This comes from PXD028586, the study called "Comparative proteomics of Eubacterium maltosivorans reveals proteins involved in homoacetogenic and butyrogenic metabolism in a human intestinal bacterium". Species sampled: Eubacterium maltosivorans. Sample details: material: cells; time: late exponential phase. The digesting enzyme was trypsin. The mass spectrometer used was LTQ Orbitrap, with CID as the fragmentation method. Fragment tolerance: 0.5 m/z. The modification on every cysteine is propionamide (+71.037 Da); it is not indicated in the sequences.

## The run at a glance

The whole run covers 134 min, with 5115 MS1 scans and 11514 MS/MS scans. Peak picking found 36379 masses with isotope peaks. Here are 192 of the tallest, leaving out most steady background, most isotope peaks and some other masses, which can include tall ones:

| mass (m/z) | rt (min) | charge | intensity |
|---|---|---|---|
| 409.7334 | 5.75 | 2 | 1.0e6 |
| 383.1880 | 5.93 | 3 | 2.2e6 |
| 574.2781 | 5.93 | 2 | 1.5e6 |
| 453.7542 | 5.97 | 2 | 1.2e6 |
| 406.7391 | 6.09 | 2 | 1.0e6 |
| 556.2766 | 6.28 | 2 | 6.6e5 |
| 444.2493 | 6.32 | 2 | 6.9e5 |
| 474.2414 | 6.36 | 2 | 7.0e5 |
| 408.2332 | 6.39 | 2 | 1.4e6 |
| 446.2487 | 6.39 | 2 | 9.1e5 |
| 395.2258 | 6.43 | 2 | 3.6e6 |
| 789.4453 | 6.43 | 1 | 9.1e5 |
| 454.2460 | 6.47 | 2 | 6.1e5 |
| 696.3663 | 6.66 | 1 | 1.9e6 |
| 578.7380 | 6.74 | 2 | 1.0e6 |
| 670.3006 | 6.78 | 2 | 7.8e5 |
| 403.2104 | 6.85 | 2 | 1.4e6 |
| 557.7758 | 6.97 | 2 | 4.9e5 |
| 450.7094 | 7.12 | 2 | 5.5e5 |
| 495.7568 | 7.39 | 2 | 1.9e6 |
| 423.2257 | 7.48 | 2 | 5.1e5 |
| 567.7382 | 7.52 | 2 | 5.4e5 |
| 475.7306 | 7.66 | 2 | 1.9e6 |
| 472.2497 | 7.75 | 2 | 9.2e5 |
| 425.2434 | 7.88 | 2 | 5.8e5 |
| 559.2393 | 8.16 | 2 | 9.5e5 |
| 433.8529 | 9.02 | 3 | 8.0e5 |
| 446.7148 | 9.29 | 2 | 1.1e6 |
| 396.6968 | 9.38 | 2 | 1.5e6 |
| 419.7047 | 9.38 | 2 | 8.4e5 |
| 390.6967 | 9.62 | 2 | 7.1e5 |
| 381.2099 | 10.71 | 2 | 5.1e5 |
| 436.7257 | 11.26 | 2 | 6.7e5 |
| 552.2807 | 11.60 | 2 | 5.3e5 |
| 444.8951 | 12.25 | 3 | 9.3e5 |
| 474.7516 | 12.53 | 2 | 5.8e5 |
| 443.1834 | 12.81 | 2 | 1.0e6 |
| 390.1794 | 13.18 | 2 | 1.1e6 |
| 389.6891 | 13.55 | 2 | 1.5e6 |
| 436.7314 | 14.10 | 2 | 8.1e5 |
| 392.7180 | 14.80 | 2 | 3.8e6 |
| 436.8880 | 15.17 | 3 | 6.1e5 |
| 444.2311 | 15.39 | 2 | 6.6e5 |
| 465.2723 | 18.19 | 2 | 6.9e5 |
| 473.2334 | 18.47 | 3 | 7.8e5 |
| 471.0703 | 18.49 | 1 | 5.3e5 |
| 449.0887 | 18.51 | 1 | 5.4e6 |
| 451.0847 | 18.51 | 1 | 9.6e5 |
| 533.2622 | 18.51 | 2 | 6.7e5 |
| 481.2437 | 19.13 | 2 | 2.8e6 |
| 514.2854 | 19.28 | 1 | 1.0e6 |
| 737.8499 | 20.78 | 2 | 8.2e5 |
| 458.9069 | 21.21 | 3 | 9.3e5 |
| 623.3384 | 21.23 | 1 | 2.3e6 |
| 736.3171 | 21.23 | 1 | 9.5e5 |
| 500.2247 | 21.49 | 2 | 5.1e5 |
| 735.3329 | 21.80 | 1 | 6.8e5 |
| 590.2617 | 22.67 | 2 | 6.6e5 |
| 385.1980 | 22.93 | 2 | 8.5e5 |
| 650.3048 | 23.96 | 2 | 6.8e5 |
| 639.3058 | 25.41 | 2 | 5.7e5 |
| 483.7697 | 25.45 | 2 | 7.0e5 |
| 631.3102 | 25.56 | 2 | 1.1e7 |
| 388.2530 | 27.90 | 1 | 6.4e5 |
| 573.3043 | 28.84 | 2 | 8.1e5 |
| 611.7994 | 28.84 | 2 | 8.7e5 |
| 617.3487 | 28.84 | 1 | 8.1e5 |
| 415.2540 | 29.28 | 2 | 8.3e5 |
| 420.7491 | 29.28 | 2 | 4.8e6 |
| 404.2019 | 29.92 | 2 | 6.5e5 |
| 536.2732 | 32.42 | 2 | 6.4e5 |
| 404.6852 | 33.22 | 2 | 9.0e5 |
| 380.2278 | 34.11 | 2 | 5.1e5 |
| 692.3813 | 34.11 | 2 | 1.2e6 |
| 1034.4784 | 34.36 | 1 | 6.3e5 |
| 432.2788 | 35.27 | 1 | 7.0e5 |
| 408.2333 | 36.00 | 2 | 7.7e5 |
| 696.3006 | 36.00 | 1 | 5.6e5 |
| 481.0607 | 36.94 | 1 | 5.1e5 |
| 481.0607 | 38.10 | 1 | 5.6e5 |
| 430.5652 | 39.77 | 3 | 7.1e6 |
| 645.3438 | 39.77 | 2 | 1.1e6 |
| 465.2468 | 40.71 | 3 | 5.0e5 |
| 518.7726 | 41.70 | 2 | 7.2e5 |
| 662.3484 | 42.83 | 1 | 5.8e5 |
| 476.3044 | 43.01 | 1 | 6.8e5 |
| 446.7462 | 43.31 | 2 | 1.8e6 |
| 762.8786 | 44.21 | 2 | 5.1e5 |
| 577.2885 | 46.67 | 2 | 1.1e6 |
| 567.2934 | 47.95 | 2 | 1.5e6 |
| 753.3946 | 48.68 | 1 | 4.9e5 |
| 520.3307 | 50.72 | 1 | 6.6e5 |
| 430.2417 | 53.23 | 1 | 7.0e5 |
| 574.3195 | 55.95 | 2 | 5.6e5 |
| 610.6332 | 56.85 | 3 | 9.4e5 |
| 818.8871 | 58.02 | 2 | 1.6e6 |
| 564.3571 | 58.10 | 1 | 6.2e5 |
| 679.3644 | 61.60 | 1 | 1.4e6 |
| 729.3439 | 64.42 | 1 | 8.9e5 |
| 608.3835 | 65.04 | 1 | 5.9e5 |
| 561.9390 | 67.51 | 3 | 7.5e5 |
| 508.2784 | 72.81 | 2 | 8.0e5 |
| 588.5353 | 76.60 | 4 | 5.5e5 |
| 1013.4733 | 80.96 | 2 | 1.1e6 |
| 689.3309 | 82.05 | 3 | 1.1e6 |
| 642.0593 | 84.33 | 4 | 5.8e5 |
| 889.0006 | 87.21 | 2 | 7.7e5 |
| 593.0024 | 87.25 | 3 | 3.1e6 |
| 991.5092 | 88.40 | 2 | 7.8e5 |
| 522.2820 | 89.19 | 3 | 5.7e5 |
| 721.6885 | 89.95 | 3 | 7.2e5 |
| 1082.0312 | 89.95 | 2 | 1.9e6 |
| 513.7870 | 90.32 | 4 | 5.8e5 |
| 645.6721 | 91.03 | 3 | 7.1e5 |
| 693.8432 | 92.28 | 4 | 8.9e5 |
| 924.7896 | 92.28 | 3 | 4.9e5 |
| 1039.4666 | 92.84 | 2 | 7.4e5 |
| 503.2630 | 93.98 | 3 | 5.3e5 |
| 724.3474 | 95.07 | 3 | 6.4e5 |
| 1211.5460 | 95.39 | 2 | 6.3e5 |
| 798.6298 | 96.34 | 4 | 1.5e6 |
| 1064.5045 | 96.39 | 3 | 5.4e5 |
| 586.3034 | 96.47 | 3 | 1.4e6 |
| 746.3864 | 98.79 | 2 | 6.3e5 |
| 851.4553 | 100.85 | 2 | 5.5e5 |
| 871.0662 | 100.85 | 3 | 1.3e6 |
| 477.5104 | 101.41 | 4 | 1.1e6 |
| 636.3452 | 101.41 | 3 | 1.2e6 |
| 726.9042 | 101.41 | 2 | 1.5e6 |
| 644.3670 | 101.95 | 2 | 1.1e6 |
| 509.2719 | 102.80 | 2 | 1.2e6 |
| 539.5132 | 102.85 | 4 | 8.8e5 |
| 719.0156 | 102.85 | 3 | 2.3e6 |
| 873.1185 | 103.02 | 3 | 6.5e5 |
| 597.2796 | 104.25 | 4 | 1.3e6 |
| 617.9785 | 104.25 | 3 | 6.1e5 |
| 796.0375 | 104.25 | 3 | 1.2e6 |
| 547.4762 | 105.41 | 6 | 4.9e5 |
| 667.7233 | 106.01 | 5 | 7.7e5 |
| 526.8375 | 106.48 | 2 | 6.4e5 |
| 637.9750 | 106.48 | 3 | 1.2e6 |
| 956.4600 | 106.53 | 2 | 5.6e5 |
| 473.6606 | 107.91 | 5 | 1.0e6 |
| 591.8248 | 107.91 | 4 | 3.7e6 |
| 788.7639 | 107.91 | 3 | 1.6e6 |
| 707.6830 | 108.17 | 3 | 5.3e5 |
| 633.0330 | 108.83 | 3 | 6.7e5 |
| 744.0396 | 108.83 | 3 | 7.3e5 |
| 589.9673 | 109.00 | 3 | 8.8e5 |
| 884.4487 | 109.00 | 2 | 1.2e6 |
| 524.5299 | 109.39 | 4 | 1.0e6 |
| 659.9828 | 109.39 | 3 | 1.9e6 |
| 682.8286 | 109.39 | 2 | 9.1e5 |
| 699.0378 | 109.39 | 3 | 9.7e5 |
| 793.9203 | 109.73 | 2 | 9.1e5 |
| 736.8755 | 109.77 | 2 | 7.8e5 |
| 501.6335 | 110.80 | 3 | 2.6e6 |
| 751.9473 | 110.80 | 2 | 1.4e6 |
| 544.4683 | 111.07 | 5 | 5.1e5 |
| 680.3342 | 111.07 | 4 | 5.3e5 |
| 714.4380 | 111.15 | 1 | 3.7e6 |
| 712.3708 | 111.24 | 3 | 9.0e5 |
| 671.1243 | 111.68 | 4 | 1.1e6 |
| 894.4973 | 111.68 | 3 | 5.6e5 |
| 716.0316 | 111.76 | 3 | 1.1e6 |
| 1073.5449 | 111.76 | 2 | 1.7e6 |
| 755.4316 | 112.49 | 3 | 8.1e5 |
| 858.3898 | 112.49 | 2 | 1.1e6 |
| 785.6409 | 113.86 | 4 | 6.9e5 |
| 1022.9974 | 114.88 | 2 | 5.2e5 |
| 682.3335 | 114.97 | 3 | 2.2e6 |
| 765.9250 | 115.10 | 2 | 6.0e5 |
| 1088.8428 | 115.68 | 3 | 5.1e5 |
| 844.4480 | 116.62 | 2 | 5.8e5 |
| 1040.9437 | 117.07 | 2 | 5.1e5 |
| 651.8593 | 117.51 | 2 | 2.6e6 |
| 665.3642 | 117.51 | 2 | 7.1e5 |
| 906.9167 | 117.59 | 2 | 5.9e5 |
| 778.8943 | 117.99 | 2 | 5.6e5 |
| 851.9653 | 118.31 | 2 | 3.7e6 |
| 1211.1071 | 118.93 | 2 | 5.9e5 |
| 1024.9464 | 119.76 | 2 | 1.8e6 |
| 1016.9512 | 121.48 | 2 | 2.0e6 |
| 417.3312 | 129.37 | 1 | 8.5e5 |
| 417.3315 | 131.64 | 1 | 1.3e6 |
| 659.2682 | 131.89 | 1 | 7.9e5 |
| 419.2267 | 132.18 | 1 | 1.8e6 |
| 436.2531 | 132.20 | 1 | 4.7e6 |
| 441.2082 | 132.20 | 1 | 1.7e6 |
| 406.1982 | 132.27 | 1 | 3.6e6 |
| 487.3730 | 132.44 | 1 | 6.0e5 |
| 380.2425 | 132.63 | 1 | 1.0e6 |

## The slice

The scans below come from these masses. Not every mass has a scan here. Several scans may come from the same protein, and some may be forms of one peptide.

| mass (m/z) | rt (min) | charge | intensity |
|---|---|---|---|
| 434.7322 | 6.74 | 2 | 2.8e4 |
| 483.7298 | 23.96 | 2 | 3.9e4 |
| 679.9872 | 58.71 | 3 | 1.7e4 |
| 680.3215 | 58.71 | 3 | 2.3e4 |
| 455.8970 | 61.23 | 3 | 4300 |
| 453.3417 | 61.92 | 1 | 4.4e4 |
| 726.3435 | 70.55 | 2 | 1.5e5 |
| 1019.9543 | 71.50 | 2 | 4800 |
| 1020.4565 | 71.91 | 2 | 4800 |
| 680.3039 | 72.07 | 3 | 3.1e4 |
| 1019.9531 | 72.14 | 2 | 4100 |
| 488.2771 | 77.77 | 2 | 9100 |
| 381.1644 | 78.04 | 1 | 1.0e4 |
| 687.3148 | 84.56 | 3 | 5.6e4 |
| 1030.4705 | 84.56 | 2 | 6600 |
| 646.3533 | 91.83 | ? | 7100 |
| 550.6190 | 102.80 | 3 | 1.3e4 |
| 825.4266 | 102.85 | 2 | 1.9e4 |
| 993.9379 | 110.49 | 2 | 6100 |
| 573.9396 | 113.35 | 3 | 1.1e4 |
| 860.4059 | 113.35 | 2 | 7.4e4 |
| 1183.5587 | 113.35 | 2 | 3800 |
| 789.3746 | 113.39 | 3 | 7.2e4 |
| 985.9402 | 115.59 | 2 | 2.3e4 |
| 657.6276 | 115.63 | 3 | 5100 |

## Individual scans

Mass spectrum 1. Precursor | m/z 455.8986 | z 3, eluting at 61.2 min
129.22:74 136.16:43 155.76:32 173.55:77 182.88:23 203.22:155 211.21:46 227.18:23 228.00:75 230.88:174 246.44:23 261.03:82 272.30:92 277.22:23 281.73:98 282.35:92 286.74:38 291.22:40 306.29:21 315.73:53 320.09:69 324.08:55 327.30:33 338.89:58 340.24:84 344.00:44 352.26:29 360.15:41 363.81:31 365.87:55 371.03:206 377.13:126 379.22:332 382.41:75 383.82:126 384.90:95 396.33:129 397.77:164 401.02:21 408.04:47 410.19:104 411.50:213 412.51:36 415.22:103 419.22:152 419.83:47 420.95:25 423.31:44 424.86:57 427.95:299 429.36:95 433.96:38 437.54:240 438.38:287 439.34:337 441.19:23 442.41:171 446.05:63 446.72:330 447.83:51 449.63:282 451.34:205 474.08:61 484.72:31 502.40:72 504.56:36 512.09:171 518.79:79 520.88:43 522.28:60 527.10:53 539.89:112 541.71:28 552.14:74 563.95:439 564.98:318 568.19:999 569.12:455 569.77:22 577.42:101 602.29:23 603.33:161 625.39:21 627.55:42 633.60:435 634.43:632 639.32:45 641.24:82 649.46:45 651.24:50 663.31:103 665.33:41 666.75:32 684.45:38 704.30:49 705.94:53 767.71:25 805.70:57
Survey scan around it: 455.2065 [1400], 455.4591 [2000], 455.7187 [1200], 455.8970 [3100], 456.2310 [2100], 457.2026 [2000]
Leading candidate: VMDNLKEAFGNK
Chance of being right: 0.80
Could also be: none in contention
Protein: Elongation factor G (fusA, A0A4P9CBN8), if the peptide is right
Fragment annotation:
* 203.22 = a2
* 261.03 = y2
* 379.22 = y10+++
* 451.34 = b8++
* 568.19 = y10++
* 633.60 = y11++
* 665.33 = y6

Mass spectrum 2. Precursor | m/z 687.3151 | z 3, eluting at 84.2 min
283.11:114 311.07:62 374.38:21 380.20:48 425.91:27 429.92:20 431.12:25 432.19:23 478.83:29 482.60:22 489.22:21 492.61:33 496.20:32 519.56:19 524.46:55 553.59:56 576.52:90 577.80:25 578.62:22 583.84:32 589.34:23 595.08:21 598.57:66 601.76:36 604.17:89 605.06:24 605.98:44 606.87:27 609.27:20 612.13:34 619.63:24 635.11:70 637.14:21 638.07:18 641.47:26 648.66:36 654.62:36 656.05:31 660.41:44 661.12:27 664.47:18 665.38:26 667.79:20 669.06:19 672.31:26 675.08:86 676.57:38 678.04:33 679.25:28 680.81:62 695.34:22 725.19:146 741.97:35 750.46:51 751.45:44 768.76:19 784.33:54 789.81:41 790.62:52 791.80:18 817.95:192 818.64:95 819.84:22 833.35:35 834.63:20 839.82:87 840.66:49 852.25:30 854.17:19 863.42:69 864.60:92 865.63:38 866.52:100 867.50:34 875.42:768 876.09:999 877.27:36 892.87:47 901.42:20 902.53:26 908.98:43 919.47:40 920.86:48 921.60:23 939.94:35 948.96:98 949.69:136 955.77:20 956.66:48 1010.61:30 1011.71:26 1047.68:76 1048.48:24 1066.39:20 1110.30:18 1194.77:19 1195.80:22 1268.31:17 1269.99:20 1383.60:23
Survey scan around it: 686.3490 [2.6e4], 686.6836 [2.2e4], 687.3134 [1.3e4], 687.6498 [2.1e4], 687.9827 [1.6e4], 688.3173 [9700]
Leading candidate: YFDGEELTEDEIHHGIR
Chance of being right: 0.99
Could also be: none in contention
Protein: Elongation factor G (fusA, A0A4P9CBN8)
Fragment annotation:
* 283.11 = a2
* 311.07 = b2
* 604.17 = y10++
* 612.13 = b5
* 660.41 = y11++
* 725.19 = y12++
* 817.95 = y14++
* 866.52 = y15-H2O++
* 875.42 = y15++
* 948.96 = y16++

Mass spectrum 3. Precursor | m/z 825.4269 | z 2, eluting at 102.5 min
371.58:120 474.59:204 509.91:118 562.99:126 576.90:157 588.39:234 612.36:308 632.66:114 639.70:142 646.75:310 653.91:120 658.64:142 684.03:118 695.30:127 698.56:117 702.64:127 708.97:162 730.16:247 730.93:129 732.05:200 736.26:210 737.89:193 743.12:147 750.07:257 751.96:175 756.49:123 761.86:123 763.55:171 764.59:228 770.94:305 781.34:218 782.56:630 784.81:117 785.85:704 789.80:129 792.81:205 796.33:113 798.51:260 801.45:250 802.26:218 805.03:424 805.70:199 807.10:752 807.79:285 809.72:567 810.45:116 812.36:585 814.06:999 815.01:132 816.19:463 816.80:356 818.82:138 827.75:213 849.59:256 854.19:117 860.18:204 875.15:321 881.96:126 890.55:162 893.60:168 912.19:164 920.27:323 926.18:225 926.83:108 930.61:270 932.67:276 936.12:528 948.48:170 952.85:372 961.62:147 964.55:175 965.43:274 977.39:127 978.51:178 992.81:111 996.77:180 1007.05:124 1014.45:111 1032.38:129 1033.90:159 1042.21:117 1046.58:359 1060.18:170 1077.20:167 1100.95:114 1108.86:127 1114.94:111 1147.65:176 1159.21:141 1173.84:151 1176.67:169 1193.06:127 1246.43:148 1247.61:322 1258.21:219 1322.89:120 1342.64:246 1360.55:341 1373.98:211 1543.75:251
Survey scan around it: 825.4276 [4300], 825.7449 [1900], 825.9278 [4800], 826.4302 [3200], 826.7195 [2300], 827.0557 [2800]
Leading candidate: TTLTEALAFNGGAIDR
Chance of being right: 0.98
Could also be: none in contention
Protein: Elongation factor G (fusA, A0A4P9CBN8)
Fragment annotation:
* 730.16 = b7
* 801.45 = b8
* 816.19 = precursor-H2O++
* 920.27 = y9
* 948.48 = b9
* 1247.61 = b13
* 1342.64 = b14-H2O
* 1360.55 = b14

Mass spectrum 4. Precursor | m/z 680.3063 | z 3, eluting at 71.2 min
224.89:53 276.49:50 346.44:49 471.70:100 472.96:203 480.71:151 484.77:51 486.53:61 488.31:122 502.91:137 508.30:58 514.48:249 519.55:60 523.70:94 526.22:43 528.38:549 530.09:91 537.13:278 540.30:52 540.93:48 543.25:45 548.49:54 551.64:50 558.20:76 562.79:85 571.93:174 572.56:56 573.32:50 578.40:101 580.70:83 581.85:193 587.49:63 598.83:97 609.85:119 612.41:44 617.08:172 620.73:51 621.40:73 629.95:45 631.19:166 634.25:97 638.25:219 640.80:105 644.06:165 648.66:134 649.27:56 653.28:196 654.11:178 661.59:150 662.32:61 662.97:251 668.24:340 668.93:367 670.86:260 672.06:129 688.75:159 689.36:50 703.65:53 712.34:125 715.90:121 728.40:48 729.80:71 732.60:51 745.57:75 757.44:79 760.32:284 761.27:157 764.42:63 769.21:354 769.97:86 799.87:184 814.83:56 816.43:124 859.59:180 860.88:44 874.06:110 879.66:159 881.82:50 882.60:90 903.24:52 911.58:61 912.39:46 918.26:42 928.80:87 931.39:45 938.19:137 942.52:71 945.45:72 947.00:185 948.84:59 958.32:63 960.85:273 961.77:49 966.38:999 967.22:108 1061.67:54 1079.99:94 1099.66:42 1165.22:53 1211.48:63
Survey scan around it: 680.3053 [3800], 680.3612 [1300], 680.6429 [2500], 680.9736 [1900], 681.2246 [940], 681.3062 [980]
Leading candidate: MGRVDEGNTLSDFDPEEK
Chance of being right: 0.99
Could also be: none in contention
Protein: Elongation factor G (fusA, A0A4P9CBN8)
Fragment annotation:
* 276.49 = y2
* 528.38 = b10-H2O++
* 571.93 = b11-H2O++
* 745.57 = b7
* 764.42 = y6
* 769.21 = b14++
* 859.59 = b8
* 879.66 = y7
* 882.60 = b16++
* 938.19 = b17-H2O++
* 947.00 = b17++
* 966.38 = y8
* 967.22 = y8 13C

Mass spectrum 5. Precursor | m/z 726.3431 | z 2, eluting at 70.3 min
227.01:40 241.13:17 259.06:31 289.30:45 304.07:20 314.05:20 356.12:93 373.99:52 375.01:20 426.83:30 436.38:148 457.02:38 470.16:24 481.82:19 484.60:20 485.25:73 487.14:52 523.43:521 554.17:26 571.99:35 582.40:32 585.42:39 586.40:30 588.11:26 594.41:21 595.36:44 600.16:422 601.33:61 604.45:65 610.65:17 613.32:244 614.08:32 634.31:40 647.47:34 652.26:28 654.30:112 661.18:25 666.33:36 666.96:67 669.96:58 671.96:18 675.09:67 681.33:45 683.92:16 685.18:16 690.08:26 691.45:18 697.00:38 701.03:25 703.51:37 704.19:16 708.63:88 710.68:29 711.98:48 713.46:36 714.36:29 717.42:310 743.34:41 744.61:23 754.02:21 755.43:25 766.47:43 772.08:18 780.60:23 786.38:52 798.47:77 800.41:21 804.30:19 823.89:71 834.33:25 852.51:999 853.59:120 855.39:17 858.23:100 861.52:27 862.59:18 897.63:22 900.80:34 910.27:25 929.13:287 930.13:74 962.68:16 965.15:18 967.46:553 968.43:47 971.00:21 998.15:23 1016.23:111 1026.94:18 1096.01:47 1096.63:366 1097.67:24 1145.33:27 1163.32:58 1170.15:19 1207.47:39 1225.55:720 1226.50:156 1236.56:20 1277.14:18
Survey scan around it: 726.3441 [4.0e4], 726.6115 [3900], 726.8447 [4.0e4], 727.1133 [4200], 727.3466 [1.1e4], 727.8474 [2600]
Leading candidate: LIEEDPTMSFNR
Chance of being right: 0.99
Could also be: none in contention
Protein: Elongation factor G (fusA, A0A4P9CBN8)
Fragment annotation:
* 289.30 = y2
* 356.12 = b3
* 436.38 = y3
* 485.25 = b4
* 523.43 = y4
* 582.40 = b5-H2O
* 600.16 = b5
* 601.33 = b5 13C
* 613.32 = y10++
* 654.30 = y5
* 717.42 = precursor-H2O++
* 755.43 = y6
* 798.47 = b7
* 834.33 = y7-H2O
* 852.51 = y7
* 853.59 = y7 13C
* 967.46 = y8
* 968.43 = y8 13C
* 1016.23 = b9
* 1096.63 = y9
* 1097.67 = y9 13C
* 1207.47 = y10-H2O
* 1225.55 = y10
* 1226.50 = y10 13C

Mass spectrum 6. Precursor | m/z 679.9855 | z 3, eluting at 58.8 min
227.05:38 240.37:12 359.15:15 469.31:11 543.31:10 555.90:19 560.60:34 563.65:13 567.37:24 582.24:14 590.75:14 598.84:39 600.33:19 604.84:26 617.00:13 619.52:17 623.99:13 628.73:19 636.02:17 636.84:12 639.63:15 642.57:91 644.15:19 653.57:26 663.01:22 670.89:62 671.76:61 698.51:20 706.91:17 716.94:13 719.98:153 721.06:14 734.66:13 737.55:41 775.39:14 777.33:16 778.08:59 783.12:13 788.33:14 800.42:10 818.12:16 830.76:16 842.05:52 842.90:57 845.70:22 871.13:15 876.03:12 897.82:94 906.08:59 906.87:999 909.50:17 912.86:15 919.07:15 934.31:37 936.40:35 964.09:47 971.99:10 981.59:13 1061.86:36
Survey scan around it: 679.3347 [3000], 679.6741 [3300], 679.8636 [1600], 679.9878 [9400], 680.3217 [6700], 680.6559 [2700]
Leading candidate: LIEEDPTMSFNRNNETK
Chance of being right: 0.90
Could also be: none in contention
Protein: Elongation factor G (fusA, A0A4P9CBN8)
Fragment annotation:
* 227.05 = b2
* 604.84 = y15+++
* 642.57 = y16+++
* 719.98 = y12++
* 842.05 = y14++
* 897.82 = y15-H2O++ or y15-NH3++
* 906.87 = y15++

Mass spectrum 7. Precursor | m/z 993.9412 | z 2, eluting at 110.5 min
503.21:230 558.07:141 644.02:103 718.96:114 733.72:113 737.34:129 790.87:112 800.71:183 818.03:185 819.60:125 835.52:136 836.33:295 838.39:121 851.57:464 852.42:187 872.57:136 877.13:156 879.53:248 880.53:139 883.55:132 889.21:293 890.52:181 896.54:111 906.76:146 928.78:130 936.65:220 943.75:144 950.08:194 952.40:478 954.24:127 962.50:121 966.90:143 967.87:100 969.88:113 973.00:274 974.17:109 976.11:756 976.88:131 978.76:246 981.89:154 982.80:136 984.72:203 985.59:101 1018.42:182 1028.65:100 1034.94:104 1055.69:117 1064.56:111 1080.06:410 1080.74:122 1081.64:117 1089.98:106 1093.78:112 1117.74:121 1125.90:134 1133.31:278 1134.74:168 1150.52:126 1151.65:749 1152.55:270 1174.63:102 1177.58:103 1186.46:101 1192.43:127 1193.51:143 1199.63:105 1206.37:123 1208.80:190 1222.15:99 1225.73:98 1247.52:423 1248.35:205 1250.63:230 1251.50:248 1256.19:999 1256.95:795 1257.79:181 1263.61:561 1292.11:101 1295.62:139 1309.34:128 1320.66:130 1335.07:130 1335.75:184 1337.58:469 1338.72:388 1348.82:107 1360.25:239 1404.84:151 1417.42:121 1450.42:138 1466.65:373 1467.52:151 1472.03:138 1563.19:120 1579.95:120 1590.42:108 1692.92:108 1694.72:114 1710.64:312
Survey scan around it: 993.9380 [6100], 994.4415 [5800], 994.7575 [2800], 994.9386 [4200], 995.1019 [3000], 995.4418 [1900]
Leading candidate: EM[Oxidation]IMESVAQTSEDLMEK
Chance of being right: 0.75
Could also be: EMIM[Oxidation]ESVAQTSEDLMEK (0.25)
Protein: Elongation factor G (fusA, A0A4P9CBN8)
Fragment annotation, assuming the first:
* 503.21 = b4-H2O or y4-NH3
* 737.34 = b6
* 836.33 = b7
* 851.57 = y7
* 852.42 = y7 13C
* 952.40 = y8
* 1018.42 = b9-NH3
* 1151.65 = y10
* 1152.55 = y10 13C
* 1250.63 = y11
* 1337.58 = y12
* 1338.72 = y12 13C
* 1466.65 = y13
* 1694.72 = b15-NH3
* 1710.64 = y15

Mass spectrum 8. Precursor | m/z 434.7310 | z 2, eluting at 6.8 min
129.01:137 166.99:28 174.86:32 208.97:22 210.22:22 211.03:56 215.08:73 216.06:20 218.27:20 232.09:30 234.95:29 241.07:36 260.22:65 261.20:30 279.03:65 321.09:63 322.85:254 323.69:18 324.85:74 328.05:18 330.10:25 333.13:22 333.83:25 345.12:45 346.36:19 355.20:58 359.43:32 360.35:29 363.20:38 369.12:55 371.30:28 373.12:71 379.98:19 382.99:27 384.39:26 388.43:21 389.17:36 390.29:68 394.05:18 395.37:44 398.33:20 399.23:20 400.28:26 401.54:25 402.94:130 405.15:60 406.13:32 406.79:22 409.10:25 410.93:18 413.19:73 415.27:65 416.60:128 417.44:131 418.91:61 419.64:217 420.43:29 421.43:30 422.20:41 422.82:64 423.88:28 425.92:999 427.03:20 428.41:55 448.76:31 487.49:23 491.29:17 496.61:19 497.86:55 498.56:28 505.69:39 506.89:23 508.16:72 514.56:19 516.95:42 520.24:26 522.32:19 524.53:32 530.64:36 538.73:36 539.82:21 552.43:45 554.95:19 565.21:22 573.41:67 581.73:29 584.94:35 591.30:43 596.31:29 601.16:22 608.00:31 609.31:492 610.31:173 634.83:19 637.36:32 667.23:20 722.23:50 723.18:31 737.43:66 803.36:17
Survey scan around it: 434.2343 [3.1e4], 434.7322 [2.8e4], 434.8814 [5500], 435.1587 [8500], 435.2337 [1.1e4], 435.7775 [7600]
Leading candidate: MKTYPTK
Chance of being right: 0.65
Could also be: none in contention
Protein: Elongation factor G (fusA, A0A4P9CBN8), if the peptide is right
Fragment annotation:
* 129.01 = y1-H2O
* 260.22 = b2
* 345.12 = y3
* 425.92 = precursor-H2O++
* 609.31 = y5
* 610.31 = y5 13C
* 737.43 = y6

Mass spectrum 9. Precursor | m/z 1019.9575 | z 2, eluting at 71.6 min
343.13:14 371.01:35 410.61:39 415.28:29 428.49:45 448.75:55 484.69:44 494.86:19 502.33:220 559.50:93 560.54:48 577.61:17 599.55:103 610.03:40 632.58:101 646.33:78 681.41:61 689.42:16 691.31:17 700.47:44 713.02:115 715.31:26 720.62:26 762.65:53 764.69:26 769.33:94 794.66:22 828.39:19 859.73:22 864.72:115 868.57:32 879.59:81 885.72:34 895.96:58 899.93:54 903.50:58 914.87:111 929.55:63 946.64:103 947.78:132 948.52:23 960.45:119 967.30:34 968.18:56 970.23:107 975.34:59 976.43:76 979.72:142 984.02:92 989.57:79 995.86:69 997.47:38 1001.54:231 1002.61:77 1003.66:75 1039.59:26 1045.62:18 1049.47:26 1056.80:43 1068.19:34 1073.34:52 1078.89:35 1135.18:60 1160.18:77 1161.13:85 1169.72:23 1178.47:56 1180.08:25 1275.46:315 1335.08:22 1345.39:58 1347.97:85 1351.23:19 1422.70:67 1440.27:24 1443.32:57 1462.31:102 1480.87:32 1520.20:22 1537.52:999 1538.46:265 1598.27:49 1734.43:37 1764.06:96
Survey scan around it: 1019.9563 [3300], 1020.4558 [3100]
Leading candidate: MGRVDEGNTLSDFDPEEK
Chance of being right: 0.99
Could also be: none in contention
Protein: Elongation factor G (fusA, A0A4P9CBN8)
Fragment annotation:
* 502.33 = y4
* 559.50 = b5
* 769.33 = b14++
* 879.59 = y7
* 948.52 = y8-H2O
* 960.45 = b9
* 1275.46 = b12
* 1422.70 = b13
* 1480.87 = y13
* 1537.52 = b14
* 1538.46 = b14 13C
* 1764.06 = b16

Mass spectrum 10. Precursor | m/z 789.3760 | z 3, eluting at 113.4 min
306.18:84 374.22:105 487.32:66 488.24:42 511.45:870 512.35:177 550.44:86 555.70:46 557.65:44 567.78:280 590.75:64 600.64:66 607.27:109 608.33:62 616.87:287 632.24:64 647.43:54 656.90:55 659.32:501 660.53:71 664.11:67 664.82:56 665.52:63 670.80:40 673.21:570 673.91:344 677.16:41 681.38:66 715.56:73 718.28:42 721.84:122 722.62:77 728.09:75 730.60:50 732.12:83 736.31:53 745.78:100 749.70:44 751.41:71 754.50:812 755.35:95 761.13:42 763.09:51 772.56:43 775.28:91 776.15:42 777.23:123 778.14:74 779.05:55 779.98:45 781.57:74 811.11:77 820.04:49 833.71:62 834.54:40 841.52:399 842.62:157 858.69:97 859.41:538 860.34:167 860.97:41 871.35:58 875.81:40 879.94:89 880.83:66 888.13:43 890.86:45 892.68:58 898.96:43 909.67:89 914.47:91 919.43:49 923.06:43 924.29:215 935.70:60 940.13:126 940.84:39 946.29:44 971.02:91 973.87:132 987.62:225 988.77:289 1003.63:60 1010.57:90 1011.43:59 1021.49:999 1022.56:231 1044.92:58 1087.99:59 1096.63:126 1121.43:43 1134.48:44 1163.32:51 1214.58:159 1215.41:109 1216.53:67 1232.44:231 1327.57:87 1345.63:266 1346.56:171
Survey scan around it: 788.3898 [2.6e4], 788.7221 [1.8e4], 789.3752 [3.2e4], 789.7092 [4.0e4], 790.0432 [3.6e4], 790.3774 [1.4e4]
Leading candidate: EAFGNKVIPFELPMGEGEDMR
Chance of being right: 0.99
Could also be: none in contention
Protein: Elongation factor G (fusA, A0A4P9CBN8)
Fragment annotation:
* 306.18 = y2
* 511.45 = y9++
* 567.78 = y10++
* 607.27 = y5
* 616.87 = b11++ or y16+++
* 632.24 = y11++
* 673.21 = b12++
* 721.84 = b13++
* 736.31 = y6
* 754.50 = y13++
* 775.28 = y7-H2O
* 776.15 = y7-H2O 13C
* 859.41 = b8
* 924.29 = y8
* 973.87 = b18++
* 1021.49 = y9
* 1022.56 = y9 13C
* 1096.63 = b20++
* 1134.48 = y10
* 1214.58 = b11-H2O
* 1215.41 = b11-H2O 13C
* 1232.44 = b11
* 1345.63 = b12
* 1346.56 = b12 13C

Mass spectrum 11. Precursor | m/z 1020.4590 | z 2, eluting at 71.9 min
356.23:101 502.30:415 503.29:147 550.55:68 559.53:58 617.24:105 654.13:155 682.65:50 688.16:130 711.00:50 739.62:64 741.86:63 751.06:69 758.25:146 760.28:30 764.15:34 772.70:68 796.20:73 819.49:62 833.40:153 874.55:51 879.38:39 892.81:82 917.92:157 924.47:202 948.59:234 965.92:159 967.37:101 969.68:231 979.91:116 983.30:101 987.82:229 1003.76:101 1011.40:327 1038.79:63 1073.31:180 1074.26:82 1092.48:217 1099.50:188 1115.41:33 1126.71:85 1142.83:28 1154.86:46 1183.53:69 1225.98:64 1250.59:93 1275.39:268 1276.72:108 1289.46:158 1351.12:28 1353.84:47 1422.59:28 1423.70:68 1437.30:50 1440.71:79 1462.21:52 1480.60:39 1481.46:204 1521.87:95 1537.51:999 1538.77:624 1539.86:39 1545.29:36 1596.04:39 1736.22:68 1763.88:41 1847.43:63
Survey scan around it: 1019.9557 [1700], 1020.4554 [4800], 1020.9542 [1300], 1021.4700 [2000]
Leading candidate: MGRVDEGNTLSDFDPEEK selected as M+1
Chance of being right: 0.99
Could also be: none in contention
Protein: Elongation factor G (fusA, A0A4P9CBN8)
Fragment annotation:
* 502.30 = y4
* 503.29 = y4 13C
* 617.24 = y5
* 688.16 = b6
* 764.15 = y6
* 879.38 = y7
* 1073.31 = b10
* 1074.26 = b10 13C
* 1275.39 = b12
* 1422.59 = b13
* 1480.60 = y13
* 1537.51 = b14

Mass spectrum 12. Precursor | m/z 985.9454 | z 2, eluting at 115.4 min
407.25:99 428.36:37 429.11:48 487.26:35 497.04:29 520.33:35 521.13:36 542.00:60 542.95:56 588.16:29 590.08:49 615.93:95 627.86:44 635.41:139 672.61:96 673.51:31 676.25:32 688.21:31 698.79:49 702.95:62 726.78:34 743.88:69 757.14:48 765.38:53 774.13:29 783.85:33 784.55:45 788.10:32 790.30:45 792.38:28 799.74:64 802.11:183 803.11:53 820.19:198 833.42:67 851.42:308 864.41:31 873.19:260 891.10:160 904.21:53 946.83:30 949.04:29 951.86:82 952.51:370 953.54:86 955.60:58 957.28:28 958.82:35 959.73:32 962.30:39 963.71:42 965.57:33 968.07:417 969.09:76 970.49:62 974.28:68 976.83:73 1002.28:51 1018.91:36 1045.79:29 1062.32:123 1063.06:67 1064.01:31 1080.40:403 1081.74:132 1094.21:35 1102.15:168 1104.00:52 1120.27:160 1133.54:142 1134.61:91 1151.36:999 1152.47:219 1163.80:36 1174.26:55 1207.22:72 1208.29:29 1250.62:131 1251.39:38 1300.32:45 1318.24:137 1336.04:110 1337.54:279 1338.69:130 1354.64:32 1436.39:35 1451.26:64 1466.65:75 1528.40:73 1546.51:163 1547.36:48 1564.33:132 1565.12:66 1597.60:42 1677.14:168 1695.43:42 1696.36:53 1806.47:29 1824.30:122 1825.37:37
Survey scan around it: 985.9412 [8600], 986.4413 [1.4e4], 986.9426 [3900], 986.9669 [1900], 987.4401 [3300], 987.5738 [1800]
Leading candidate: EMIMESVAQTSEDLMEK
Chance of being right: 0.99
Could also be: none in contention
Protein: Elongation factor G (fusA, A0A4P9CBN8)
Fragment annotation:
* 407.25 = y3
* 520.33 = y4
* 635.41 = y5
* 792.38 = a7
* 802.11 = b7-H2O
* 803.11 = b7-H2O 13C
* 820.19 = b7
* 851.42 = y7
* 873.19 = b8-H2O
* 891.10 = b8
* 952.51 = y8
* 953.54 = y8 13C
* 1002.28 = b9-NH3
* 1062.32 = y9-H2O
* 1080.40 = y9
* 1120.27 = b10
* 1133.54 = y10-H2O
* 1134.61 = y10-H2O 13C
* 1151.36 = y10
* 1152.47 = y10 13C
* 1250.62 = y11
* 1337.54 = y12
* 1338.69 = y12 13C
* 1466.65 = y13
* 1546.51 = b14-H2O
* 1547.36 = b14-H2O 13C
* 1564.33 = b14
* 1597.60 = y14

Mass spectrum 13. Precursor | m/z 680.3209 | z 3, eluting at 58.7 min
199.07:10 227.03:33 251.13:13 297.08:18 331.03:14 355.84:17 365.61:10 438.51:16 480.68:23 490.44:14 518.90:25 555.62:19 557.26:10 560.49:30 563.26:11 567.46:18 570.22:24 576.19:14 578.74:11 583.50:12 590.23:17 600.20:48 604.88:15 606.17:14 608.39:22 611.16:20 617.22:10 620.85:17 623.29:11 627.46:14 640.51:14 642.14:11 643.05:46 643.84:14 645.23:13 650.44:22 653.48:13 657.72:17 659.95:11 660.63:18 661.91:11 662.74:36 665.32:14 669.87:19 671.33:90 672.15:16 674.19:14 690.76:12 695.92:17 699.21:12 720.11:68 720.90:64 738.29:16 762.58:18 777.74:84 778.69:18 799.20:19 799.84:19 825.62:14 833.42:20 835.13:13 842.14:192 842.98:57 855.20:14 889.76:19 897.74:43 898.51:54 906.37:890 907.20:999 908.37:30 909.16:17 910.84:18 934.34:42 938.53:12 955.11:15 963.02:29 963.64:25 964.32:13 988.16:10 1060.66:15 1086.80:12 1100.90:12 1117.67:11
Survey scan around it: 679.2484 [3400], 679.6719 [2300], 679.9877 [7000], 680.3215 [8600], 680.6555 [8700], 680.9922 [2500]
Leading candidate: LIEEDPTMSFNRNNETK selected as M+1
Chance of being right: 0.75
Could also be: LIEEDPTMSFNRNN[Deamidated]ETK (0.05); LIEEDPTMSFNRN[Deamidated]NETK (0.05)
Protein: Elongation factor G (fusA, A0A4P9CBN8)
Fragment annotation, assuming the first:
* 227.03 = b2
* 518.90 = y13+++
* 600.20 = b5
* 671.33 = y11++
* 720.11 = y12++
* 777.74 = y13++
* 842.14 = y14++
* 906.37 = y15++
* 963.02 = y16++

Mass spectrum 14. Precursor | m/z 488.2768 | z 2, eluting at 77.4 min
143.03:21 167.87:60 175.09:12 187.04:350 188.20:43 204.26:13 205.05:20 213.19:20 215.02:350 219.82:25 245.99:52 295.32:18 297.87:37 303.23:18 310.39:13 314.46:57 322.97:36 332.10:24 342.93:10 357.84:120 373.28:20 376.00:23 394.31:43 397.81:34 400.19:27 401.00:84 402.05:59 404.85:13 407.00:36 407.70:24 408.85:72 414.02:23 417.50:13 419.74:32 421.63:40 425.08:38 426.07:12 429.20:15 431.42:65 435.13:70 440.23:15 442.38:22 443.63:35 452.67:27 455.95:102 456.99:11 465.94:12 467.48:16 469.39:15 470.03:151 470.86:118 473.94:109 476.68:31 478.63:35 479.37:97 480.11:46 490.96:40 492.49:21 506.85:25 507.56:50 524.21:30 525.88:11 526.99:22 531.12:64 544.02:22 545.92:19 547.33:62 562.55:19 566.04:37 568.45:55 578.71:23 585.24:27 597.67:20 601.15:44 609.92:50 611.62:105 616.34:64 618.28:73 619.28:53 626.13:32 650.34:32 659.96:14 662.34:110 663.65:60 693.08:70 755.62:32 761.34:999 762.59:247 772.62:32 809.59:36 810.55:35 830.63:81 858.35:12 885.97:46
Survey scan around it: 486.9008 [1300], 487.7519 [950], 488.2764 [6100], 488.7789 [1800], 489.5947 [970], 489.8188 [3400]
Leading candidate: TIVDPFVGK
Chance of being right: 0.85
Could also be: none in contention
Protein: Elongation factor G (fusA, A0A4P9CBN8)
Fragment annotation:
* 187.04 = a2
* 215.02 = b2
* 479.37 = precursor-H2O++
* 547.33 = y5
* 662.34 = y6
* 761.34 = y7

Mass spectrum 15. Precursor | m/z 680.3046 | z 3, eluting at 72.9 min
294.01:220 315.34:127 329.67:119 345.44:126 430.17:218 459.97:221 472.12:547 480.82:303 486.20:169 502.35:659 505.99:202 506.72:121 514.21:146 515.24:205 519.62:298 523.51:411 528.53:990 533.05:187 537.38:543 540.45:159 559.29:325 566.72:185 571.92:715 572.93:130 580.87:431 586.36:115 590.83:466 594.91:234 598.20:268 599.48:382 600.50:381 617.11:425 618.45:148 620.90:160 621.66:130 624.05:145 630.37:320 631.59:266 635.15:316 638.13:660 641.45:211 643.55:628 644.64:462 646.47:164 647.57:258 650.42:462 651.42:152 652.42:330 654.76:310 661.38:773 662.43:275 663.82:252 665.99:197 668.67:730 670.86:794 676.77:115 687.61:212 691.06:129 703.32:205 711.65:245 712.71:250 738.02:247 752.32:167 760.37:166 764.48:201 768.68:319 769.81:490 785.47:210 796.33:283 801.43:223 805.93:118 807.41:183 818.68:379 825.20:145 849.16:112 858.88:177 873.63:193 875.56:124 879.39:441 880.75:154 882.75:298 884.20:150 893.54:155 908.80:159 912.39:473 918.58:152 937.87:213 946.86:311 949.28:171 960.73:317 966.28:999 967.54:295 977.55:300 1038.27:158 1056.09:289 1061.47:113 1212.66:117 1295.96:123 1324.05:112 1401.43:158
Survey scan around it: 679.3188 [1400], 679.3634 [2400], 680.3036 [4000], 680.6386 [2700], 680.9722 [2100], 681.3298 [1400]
Same precursor as scan 4, but 2 min later. Shared peaks include that scan's b16++, b17++, y6, y7 and y8.
Leading candidate: MGRVDEGNTLSDFDPEEK
Chance of being right: 0.99
Could also be: none in contention
Protein: Elongation factor G (fusA, A0A4P9CBN8)
Fragment annotation:
* 430.17 = b8++
* 480.82 = b9++
* 502.35 = y4
* 537.38 = b10++
* 540.45 = y9++
* 559.29 = b5
* 580.87 = b11++
* 590.83 = y10++
* 617.11 = y5
* 638.13 = b12++
* 676.77 = y12++
* 764.48 = y6
* 769.81 = b14++
* 879.39 = y7
* 882.75 = b16++
* 946.86 = b17++
* 966.28 = y8

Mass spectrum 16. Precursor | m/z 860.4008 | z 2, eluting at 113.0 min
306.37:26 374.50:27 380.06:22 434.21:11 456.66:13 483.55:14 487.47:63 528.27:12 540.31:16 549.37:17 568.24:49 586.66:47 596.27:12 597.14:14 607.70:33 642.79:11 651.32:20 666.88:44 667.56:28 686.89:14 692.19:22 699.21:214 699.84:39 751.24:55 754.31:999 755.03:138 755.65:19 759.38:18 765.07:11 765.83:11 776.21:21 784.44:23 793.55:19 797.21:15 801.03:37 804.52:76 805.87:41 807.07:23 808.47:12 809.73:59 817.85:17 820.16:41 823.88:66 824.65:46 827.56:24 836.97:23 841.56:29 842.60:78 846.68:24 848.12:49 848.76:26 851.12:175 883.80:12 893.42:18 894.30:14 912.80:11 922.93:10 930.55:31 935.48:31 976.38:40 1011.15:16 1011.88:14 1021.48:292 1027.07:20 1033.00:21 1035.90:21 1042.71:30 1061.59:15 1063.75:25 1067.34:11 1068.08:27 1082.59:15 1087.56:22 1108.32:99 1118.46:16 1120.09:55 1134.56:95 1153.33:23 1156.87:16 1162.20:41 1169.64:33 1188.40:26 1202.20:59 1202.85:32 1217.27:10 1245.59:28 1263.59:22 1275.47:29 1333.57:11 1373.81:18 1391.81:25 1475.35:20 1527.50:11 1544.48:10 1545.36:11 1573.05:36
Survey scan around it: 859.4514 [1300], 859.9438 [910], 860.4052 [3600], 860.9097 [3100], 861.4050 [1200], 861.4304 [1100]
Against scan 10, this peptide measures about 646.32 Da lighter. Recurring here: that scan's y2, y9, y10 and y13++. Moved by the same mass: that scan's b12 to 699.21 (b6 here).
Leading candidate: VIPFELPMGEGEDMR
Chance of being right: 0.95
Could also be: none in contention
Protein: Elongation factor G (fusA, A0A4P9CBN8)
Fragment annotation:
* 306.37 = y2
* 699.21 = b6
* 754.31 = y13++
* 851.12 = precursor-H2O++
* 1021.48 = y9
* 1134.56 = y10
* 1245.59 = y11-H2O
* 1263.59 = y11

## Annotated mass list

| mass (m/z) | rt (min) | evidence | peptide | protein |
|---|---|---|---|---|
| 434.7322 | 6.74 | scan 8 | MKTYPTK (uncertain) | fusA, if the peptide is right |
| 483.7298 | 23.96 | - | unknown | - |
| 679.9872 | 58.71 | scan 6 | LIEEDPTMSFNRNNETK | fusA |
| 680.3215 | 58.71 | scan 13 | LIEEDPTMSFNRNNETK selected as M+1 (modification uncertain) | fusA |
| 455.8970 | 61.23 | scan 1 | VMDNLKEAFGNK (uncertain) | fusA, if the peptide is right |
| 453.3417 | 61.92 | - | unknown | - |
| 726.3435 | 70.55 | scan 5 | LIEEDPTMSFNR | fusA |
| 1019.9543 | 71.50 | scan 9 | MGRVDEGNTLSDFDPEEK | fusA |
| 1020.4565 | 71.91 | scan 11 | MGRVDEGNTLSDFDPEEK selected as M+1 | fusA |
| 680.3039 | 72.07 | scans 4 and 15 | MGRVDEGNTLSDFDPEEK | fusA |
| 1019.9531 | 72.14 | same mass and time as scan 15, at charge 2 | MGRVDEGNTLSDFDPEEK | fusA |
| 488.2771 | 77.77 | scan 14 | TIVDPFVGK | fusA |
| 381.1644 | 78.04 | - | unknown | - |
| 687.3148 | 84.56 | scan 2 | YFDGEELTEDEIHHGIR | fusA |
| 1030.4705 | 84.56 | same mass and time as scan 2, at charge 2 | YFDGEELTEDEIHHGIR | fusA |
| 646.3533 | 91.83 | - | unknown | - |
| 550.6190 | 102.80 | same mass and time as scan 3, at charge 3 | TTLTEALAFNGGAIDR | fusA |
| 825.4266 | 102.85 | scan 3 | TTLTEALAFNGGAIDR | fusA |
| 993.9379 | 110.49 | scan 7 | EM[Oxidation]IMESVAQTSEDLMEK (site uncertain) | fusA |
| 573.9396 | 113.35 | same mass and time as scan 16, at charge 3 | VIPFELPMGEGEDMR | fusA |
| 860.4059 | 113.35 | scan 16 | VIPFELPMGEGEDMR | fusA |
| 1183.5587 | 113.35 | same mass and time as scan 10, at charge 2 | EAFGNKVIPFELPMGEGEDMR | fusA |
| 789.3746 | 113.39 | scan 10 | EAFGNKVIPFELPMGEGEDMR | fusA |
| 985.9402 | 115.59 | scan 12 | EMIMESVAQTSEDLMEK | fusA |
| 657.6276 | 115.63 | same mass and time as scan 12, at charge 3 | EMIMESVAQTSEDLMEK | fusA |

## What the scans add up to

- Scans 2, 3, 4, 5, 6, 7, 9, 10, 11, 12, 13, 14, 15 and 16: 9 peptides of Elongation factor G (fusA, A0A4P9CBN8). These scans cover residues 23-56, 152-172, 208-241, 311-319 and 425-441 of its 694 residues. Scans 1 and 8 may belong here too.